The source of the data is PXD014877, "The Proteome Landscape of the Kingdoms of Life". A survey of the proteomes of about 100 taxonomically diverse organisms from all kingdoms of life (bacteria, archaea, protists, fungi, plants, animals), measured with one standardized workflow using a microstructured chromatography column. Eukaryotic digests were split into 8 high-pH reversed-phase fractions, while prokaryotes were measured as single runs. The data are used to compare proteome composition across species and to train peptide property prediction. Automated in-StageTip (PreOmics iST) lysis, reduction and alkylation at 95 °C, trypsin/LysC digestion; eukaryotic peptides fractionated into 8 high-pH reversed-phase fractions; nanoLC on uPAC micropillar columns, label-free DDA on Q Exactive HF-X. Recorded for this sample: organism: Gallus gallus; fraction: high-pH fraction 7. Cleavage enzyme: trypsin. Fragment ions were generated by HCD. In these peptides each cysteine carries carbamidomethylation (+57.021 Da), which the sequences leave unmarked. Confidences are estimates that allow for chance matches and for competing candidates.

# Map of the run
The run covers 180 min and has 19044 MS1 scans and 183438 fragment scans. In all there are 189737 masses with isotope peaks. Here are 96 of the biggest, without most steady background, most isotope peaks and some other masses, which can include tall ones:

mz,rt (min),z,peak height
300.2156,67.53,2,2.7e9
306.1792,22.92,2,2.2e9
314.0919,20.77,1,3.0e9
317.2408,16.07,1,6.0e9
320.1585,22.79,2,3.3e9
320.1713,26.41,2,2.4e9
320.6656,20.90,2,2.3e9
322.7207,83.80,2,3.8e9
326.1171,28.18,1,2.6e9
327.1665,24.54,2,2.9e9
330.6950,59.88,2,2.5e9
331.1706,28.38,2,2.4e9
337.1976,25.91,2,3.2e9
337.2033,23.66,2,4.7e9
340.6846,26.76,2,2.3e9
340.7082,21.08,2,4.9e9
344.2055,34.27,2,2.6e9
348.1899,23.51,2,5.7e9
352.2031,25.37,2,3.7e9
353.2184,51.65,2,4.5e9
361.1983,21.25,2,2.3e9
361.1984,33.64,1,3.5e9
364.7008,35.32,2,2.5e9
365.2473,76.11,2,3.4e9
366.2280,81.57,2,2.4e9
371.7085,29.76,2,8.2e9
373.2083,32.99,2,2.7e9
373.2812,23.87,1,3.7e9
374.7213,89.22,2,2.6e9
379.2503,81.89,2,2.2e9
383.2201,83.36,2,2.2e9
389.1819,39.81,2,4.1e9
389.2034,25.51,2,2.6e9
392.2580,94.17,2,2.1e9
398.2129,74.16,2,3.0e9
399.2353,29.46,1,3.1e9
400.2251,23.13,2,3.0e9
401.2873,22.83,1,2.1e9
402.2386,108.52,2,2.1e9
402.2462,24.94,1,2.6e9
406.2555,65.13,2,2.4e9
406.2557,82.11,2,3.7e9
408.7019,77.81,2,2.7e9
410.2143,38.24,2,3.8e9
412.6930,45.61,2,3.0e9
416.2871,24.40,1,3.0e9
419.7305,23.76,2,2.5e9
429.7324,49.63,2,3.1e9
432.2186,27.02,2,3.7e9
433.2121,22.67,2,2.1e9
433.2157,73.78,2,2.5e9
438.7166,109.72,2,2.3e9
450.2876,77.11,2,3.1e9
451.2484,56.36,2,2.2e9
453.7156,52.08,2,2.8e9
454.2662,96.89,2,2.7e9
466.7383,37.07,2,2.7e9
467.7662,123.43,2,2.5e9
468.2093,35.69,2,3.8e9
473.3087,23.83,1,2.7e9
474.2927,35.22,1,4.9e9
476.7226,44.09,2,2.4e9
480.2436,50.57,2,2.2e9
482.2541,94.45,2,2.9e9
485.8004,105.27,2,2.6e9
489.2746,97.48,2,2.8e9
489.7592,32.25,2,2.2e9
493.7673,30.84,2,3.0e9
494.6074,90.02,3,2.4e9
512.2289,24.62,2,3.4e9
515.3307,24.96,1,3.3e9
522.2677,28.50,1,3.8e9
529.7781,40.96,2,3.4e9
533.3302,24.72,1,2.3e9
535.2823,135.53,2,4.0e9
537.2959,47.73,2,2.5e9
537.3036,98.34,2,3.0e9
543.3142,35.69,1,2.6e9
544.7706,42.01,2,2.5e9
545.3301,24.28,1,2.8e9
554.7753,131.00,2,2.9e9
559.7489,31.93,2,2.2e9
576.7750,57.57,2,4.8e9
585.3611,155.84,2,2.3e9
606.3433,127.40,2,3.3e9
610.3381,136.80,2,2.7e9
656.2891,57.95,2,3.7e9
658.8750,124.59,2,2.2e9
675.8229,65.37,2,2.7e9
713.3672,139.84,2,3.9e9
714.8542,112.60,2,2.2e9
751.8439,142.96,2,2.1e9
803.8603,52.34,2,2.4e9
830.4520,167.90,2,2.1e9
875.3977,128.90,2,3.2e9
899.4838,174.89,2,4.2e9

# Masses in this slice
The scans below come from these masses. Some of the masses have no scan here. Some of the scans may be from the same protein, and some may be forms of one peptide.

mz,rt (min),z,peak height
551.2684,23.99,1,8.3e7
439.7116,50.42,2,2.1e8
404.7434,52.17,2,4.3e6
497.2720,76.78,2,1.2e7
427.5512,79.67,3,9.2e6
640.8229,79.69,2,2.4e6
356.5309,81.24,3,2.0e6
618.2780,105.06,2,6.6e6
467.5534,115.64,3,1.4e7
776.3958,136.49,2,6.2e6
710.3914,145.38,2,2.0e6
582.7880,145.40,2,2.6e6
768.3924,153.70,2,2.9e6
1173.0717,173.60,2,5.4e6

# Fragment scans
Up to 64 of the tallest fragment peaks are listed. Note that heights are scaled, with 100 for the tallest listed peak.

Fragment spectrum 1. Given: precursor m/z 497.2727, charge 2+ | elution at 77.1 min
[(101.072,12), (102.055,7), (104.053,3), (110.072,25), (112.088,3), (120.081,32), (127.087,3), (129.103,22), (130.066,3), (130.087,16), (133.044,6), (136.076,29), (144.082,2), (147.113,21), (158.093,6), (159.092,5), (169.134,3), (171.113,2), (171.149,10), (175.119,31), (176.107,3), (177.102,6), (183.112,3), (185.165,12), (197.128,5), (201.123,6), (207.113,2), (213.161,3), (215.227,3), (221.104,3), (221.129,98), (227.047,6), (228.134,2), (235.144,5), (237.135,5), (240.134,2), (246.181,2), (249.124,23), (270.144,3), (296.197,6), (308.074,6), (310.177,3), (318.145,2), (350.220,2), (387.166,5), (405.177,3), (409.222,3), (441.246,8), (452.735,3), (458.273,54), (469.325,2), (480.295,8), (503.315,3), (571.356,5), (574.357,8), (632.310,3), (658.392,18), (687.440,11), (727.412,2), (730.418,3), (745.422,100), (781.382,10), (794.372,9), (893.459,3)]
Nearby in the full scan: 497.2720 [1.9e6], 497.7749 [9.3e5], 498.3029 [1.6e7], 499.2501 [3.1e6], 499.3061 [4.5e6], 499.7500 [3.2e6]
Matched peaks:
- y1 +R, 175.119
- y4 +PVS, 458.273
- y5 +I, 571.356
- y6 +S, 658.392
- y7 +S, 745.422
- b2 +TF, 249.124
- y1-NH3, 158.093
- y4-NH3, 441.246
- y7-H2O, 727.412
- b3-H2O, 318.145
- b4-H2O, 405.177
- a2, 221.129
- internal-PV-CO, 169.134
- internal-SI-H2O, 183.112
- internal-PV, 197.128
- internal-SI, 201.123
- imm. R-NH3, 112.088
- imm. F, 120.081
Hits:
- TFSSIPVSR, probable, 90%

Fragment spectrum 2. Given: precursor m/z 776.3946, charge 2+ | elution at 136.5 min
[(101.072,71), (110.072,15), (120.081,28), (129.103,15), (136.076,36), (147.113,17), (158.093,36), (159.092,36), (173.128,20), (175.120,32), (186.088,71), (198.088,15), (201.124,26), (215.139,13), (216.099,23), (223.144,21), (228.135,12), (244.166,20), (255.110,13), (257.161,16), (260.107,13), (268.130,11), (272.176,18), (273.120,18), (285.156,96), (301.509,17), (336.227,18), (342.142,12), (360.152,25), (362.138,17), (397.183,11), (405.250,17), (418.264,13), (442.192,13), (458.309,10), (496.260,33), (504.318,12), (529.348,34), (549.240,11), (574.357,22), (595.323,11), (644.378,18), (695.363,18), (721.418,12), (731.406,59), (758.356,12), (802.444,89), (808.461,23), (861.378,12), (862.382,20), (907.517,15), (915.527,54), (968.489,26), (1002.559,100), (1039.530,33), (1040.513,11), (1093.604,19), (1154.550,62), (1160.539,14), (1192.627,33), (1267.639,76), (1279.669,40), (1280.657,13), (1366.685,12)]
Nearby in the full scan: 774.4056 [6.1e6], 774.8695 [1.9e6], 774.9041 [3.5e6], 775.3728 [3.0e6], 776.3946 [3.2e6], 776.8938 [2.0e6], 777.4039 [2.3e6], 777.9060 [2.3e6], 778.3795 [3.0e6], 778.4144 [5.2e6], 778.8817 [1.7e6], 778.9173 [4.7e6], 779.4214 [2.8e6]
Matched peaks:
- y1 +K, 147.113
- y4 +TGL, 418.264
- y6 +GV, 574.357
- y7 +F, 721.418
- y8 +S, 808.461
- y9 +C, 968.489
- y10 +A, 1039.530
- y11 +D, 1154.550
- y12 +L, 1267.639
- b2 +NA, 186.088
- b3 +V, 285.156
- y1-H2O, 129.103
- b3-NH3, 268.130
- a2, 158.093
- a3, 257.161
- imm. F, 120.081
Hits:
- NAVLDACSFGVTGLK, secure, 99%

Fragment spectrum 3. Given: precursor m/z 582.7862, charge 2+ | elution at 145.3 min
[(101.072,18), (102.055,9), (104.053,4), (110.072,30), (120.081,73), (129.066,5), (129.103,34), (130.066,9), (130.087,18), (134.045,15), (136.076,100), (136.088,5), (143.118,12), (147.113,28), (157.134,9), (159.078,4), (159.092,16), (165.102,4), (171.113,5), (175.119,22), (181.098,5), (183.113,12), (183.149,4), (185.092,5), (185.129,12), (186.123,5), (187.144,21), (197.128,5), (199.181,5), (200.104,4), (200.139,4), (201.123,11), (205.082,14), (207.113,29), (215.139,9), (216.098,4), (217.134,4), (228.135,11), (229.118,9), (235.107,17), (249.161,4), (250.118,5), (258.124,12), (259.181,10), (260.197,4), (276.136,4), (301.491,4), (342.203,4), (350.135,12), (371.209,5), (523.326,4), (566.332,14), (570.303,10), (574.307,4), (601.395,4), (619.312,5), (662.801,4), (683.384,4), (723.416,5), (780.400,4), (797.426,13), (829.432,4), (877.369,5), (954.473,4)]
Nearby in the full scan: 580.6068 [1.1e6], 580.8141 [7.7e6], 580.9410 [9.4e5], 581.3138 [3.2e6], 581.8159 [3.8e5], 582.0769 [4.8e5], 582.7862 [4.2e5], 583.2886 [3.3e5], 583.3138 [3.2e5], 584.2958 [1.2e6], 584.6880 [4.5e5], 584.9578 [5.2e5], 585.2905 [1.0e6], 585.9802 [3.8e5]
Matched peaks:
- y1 +D, 134.045
- y2 +A, 205.082
- b2 +WA, 258.124
- b3 +I, 371.209
- b5 +AQ, 570.303
- b6 +L, 683.384
- b7 +N, 797.426
- y3-H2O, 350.135
- b7-NH3, 780.400
- imm. Q, 101.072
- imm. Y, 136.076
- imm. W, 159.092
Hits:
- WAIAQLNYAD, probable, 90%

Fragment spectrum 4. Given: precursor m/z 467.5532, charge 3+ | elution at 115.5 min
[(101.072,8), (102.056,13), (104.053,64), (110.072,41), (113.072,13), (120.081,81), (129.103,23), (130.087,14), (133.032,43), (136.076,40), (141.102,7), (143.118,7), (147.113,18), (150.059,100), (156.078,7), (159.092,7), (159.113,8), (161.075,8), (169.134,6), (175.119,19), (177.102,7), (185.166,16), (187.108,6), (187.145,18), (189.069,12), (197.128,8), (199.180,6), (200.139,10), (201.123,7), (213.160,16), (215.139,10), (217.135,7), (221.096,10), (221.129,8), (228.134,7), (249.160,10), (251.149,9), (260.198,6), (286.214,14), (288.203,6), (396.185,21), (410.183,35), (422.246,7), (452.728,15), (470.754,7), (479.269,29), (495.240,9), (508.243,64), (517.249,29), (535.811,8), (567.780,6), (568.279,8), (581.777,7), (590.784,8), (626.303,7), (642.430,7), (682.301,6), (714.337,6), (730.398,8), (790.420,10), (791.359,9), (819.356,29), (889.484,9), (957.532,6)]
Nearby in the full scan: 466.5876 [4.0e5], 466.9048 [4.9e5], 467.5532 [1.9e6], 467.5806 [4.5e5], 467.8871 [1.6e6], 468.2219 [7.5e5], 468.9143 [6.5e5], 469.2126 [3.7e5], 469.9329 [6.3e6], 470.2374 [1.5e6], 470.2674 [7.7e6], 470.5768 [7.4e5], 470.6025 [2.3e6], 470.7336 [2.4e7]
Matched peaks:
- y1 +M, 150.059
- y2 +A, 221.096
- b2 +GM, 189.069
- b6, 682.301
- b7 +H, 819.356
- b7++, 410.183
- b9++ +IT, 517.249
- b10++ +F, 590.784
- b11++ +A, 626.303
- b9-H2O++, 508.243
- b10-H2O++, 581.777
- a2, 161.075
- a7, 791.359
- internal-IT-CO, 187.145
- internal-IT-H2O, 197.128
- internal-IT, 215.139
- internal-LH, 251.149
- imm. Q, 101.072
- imm. M, 104.053
- imm. H, 110.072
- imm. F, 120.081
Hits:
- GMLHQDHITFAM, secure, 99%

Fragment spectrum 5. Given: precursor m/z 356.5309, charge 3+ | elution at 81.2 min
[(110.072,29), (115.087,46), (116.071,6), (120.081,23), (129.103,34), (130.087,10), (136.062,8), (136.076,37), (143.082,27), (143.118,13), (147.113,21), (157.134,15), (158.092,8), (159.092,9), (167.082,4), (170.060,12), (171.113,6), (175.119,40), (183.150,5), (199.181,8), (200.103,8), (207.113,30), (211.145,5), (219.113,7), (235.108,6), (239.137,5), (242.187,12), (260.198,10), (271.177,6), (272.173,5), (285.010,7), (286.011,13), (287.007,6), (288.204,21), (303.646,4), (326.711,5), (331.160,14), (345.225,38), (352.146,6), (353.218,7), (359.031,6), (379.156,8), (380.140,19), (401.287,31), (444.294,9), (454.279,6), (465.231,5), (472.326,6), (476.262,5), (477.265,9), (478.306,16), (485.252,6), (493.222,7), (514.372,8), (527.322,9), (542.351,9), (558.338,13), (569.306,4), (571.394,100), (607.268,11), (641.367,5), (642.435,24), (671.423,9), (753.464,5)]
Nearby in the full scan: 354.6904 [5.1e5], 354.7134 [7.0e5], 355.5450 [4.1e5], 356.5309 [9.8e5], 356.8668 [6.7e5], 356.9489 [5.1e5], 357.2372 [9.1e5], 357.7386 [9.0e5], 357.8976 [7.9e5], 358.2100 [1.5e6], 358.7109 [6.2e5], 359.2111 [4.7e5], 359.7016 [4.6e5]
Matched peaks:
- y1 +R, 175.119
- y2 +L, 288.204
- y3 +G, 345.225
- y4 +V, 444.294
- y5 +N, 558.338
- y6 +L, 671.423
- y1-NH3, 158.092
- y2-NH3, 271.177
- b3-H2O, 379.156
- b3-NH3, 380.140
- b4-NH3, 493.222
- b5-NH3, 607.268
- b5-H2O++, 303.646
- imm. H, 110.072
Hits:
- QMHLNVGLR, secure, 99%

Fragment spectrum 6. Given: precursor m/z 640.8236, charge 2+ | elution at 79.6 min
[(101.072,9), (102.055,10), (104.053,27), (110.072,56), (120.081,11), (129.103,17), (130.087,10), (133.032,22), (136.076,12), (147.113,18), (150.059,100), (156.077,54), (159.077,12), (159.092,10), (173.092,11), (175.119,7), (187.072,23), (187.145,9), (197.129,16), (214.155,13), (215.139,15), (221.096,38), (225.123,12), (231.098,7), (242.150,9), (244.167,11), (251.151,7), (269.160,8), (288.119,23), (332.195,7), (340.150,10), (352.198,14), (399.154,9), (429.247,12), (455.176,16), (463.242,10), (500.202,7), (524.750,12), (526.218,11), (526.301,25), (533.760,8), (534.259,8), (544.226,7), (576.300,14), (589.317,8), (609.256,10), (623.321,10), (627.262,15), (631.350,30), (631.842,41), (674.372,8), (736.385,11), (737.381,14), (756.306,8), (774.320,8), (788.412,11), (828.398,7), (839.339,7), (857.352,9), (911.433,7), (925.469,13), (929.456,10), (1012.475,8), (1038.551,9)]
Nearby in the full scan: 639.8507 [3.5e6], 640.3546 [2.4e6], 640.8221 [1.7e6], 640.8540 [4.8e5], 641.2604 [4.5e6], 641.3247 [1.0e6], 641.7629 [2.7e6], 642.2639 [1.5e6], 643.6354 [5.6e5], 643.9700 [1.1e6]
Matched peaks:
- y1 +H, 156.077
- y2 +L, 269.160
- y7, 828.398
- y8 +T, 929.456
- y9++ +H, 533.760
- b2 +TL, 215.139
- b3 +H, 352.198
- b9, 1012.475
- y2-H2O, 251.151
- y8-H2O, 911.433
- y9-H2O++, 524.750
- b2-H2O, 197.129
- a2, 187.145
- imm. H, 110.072
- imm. W, 159.092
- y9++ isotope, 534.259
Hits:
- TLHTTASNWLH, secure, 99%

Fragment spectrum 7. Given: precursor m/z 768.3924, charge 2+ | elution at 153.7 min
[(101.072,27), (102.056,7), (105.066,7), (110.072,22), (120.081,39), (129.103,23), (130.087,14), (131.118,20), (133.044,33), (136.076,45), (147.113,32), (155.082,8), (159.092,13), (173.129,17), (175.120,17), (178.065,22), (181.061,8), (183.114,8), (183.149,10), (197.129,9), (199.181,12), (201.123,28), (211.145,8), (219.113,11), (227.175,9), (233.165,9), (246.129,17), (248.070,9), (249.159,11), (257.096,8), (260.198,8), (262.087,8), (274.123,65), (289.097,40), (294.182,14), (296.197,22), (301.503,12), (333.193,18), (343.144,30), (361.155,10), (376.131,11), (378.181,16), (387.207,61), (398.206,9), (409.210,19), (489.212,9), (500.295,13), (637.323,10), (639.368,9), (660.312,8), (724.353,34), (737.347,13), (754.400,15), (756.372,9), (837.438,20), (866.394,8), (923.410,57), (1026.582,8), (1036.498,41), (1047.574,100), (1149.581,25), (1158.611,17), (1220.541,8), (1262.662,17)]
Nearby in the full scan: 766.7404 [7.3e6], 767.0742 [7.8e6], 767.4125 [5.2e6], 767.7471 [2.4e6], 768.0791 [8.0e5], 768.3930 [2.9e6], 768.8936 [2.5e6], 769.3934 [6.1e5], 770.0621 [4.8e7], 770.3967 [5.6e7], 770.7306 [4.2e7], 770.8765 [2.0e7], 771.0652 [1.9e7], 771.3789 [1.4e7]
Matched peaks:
- y1 +K, 147.113
- y2 +W, 333.193
- y6, 737.347
- y7 +E, 866.394
- y8 +G, 923.410
- y9 +L, 1036.498
- y10 +L, 1149.581
- y11 +L, 1262.662
- b2 +IC, 274.123
- b3 +L, 387.207
- b4 +L, 500.295
- y1-H2O, 129.103
- y1-NH3, 130.087
- a2, 246.129
- imm. E, 102.056
- imm. C(cam), 133.044
- imm. W, 159.092
Hits:
- ICLLLGESTTDWK, secure, 99%

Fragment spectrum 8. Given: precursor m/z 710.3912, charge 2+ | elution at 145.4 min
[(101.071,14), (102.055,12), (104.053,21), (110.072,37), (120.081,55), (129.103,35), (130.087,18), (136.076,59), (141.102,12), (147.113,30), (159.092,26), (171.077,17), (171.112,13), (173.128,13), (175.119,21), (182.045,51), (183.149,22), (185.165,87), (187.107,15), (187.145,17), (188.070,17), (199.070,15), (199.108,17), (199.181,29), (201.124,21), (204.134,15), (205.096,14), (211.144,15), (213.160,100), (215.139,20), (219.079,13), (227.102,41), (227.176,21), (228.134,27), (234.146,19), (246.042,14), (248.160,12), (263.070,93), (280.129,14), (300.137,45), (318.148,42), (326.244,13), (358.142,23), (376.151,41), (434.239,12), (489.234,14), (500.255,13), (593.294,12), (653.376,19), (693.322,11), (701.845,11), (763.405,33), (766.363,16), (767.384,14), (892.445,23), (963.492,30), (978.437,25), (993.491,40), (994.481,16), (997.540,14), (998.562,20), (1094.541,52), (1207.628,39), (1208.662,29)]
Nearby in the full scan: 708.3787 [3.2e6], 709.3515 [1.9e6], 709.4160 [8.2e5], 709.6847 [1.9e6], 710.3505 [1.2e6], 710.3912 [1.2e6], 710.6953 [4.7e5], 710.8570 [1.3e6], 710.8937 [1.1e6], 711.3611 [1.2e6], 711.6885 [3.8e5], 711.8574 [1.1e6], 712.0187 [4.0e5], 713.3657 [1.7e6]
Matched peaks:
- y1 +K, 147.113
- y2 +S, 234.146
- y5 +DMI, 593.294
- y7 +GI, 763.405
- y8 +Q(+0.98), 892.445
- y9 +T, 993.491
- y10 +T, 1094.541
- y11 +L, 1207.628
- b2 +VL, 213.160
- b3 +L, 326.244
- y1-H2O, 129.103
- y1-NH3, 130.087
- a2, 185.165
- imm. M, 104.053
Hits:
- VLLTTQ(+0.98)GIDMISK, secure, 99%

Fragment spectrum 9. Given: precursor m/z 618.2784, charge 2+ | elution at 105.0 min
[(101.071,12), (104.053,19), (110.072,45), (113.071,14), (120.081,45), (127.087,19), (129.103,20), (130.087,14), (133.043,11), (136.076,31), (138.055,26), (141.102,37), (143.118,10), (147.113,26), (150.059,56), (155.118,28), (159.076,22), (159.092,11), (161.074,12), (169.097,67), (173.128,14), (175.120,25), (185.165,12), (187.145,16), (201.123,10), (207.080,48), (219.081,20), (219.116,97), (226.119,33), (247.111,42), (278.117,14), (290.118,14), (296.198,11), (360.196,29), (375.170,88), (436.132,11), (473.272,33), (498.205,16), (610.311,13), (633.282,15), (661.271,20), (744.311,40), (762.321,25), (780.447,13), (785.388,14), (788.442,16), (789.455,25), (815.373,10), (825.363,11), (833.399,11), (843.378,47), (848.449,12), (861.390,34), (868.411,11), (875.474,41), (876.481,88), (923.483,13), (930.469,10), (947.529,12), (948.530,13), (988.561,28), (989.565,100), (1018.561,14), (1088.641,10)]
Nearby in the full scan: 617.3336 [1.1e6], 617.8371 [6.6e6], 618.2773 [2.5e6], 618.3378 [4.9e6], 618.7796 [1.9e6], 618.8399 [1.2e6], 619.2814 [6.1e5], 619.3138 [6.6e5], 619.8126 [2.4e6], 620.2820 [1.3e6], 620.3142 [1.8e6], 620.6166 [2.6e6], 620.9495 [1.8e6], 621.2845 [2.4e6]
Matched peaks:
- y1 +M, 150.059
- y2 +G, 207.080
- y3 +A, 278.117
- y4 +P, 375.170
- b4, 498.205
- b5 +Y, 661.271
- b6 +T, 762.321
- b7 +V, 861.390
- b6-H2O, 744.311
- b7-H2O, 843.378
- a5, 633.282
- a7, 833.399
- internal-PAG, 226.119
- imm. M, 104.053
- imm. H, 110.072
- imm. Y, 136.076
- imm. W, 159.092
Hits:
- SWSHYTVPAGM, secure, 99%

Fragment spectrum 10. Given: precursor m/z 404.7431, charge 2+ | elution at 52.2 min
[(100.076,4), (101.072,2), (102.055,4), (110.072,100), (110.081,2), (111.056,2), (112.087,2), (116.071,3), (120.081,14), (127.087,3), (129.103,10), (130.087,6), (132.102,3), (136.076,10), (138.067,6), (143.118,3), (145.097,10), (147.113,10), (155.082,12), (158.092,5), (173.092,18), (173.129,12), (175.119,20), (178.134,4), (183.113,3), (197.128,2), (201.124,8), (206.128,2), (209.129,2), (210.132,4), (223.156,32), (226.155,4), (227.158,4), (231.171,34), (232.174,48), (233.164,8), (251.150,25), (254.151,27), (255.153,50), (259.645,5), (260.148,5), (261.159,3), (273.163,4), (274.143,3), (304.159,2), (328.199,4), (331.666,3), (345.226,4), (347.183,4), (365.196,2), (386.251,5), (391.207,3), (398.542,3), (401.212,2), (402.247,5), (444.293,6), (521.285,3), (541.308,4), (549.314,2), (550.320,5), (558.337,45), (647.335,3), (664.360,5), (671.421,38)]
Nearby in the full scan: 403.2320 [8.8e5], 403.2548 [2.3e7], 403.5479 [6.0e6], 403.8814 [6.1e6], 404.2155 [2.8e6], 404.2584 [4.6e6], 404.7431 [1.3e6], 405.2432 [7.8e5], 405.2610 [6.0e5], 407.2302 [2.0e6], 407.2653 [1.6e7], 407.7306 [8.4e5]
Compared with scan 5, the neutral mass is about 259.10 Da lighter. Shared peaks include that scan's y1, y3, y4, y5 and y6.
Matched peaks:
- y1 +R, 175.119
- y3 +GL, 345.226
- y4 +V, 444.293
- y5 +N, 558.337
- y6 +L, 671.421
- b2 +HL, 251.150
- b3 +N, 365.196
- b5 +VG, 521.285
- y1-NH3, 158.092
- y3-NH3, 328.199
- y5-NH3, 541.308
- b3-H2O, 347.183
- a2, 223.156
- imm. H, 110.072
- imm. R-NH3, 112.087
Hits:
- HLNVGLR, secure, 99%

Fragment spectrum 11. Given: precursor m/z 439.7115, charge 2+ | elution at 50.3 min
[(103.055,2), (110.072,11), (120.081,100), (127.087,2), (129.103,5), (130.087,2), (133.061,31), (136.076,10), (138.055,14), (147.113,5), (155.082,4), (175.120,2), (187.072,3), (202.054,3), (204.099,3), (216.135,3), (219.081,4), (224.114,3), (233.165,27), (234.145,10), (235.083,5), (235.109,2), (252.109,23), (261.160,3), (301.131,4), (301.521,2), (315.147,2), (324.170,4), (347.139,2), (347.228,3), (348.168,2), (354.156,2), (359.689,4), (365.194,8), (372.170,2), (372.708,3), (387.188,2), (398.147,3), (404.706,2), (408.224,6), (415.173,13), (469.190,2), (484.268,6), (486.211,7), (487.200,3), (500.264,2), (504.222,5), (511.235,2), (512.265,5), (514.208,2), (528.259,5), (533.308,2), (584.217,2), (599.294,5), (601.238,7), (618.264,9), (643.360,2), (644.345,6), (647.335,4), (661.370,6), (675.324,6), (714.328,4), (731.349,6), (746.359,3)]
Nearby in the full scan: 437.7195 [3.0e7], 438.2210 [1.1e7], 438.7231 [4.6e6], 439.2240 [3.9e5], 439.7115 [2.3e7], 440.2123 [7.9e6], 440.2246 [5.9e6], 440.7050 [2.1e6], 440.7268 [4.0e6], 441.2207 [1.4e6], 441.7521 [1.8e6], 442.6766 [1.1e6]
Matched peaks:
- y1 +N, 133.061
- y2 +A, 204.099
- y4 +HY, 504.222
- y5 +N, 618.264
- y6 +I, 731.349
- b2 +FI, 261.160
- b4 +NH, 512.265
- b5 +Y, 675.324
- b6 +A, 746.359
- y2-NH3, 187.072
- y4-H2O, 486.211
- y4-NH3, 487.200
- y5-NH3, 601.238
- y6-NH3, 714.328
- a2, 233.165
- a4, 484.268
- a5, 647.335
- internal-NH-CO, 224.114
- internal-YA, 235.109
- internal-NH, 252.109
- internal-HY, 301.131
- internal-INH, 365.194
- internal-HYA, 372.170
- internal-NHY, 415.173
- internal-INHY, 528.259
- imm. H, 110.072
- imm. F, 120.081
- imm. Y, 136.076
Hits:
- FINHYAN, favoured, 70%
- FLNHYAN, outside chance, 30%
The I/L forms fit the peaks equally well.

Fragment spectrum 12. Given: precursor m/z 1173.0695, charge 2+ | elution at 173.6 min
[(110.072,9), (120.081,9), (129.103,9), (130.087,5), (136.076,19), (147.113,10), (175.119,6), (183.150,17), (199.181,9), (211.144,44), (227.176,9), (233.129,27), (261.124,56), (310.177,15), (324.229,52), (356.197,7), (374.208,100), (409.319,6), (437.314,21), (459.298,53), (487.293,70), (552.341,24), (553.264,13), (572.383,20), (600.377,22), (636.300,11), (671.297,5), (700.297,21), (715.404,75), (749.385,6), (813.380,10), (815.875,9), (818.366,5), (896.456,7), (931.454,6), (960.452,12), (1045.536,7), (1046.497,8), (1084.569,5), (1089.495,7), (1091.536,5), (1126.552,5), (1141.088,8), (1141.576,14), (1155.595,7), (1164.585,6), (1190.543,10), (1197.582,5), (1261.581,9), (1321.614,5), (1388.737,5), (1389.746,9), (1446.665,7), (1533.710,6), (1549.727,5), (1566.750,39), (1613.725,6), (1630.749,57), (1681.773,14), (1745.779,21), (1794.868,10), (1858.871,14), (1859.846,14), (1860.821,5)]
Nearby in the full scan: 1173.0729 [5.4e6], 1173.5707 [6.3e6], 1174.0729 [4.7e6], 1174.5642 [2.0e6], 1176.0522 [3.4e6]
Matched peaks:
- y1 +K, 147.113
- y2 +Y, 310.177
- y4 +NE, 553.264
- y5 +M(+15.99), 700.297
- y6 +I, 813.380
- y7 +F, 960.452
- y8 +E, 1089.495
- y9 +T, 1190.543
- y10 +A, 1261.581
- y12 +GQ, 1446.665
- y14 +PS, 1630.749
- y14++, 815.875
- y15 +D, 1745.779
- y16 +I, 1858.871
- y19++ +PLI, 1091.536
- b2 +YP, 261.124
- b3 +L, 374.208
- b4 +I, 487.293
- b5 +I, 600.377
- b6 +D, 715.404
- b10, 1084.569
- y1-H2O, 129.103
- y1-NH3, 130.087
- y5-CH4SO, 636.300
- y6-CH4SO, 749.385
- y7-CH4SO, 896.456
- y9-CH4SO, 1126.552
- y10-CH4SO, 1197.582
- y14-CH4SO, 1566.750
- y14-NH3, 1613.725
- y15-CH4SO, 1681.773
- y16-CH4SO, 1794.868
- b3-H2O, 356.197
- a2, 233.129
- a4, 459.298
- a5, 572.383
- internal-PL-CO, 183.150
- internal-LI-CO, 199.181
- internal-PL, 211.144
- internal-LI, 227.176
- internal-PLI, 324.229
- internal-PLII, 437.314
- internal-PLIID, 552.341
- imm. F, 120.081
- imm. Y, 136.076
Hits:
- YPLIIDPSGQATEFIM(+15.99)NEYK, secure, 99%

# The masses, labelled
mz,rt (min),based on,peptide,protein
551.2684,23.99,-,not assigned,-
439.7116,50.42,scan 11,FINHYAN (I or L uncertain),DYNC1H1
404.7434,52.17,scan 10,HLNVGLR,DYNC1H1
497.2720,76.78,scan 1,TFSSIPVSR,DYNC1H1
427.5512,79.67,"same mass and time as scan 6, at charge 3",TLHTTASNWLH,DYNC1H1
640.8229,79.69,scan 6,TLHTTASNWLH,DYNC1H1
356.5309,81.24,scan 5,QMHLNVGLR,DYNC1H1
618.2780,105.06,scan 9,SWSHYTVPAGM,DYNC1H1
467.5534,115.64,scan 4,GMLHQDHITFAM,DYNC1H1
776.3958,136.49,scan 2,NAVLDACSFGVTGLK,DYNC1H1
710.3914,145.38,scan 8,VLLTTQ(+0.98)GIDMISK,DYNC1H1
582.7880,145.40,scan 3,WAIAQLNYAD,DYNC1H1
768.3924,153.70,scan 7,ICLLLGESTTDWK,DYNC1H1
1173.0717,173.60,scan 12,YPLIIDPSGQATEFIM(+15.99)NEYK,DYNC1H1

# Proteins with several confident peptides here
- Scans 1, 2, 3, 4, 5, 6, 7, 8, 9, 10, 11 and 12: 12 peptides of Dynein heavy chain, cytosolic (DYNC1H1, F1NKL4). These scans cover residues 3185-3191, 3204-3212, 3330-3342, 3401-3410, 3592-3611, 3880-3891, 4166-4174, 4336-4348, 4385-4395, 4469-4479 and 4556-4570 of its 4652 residues.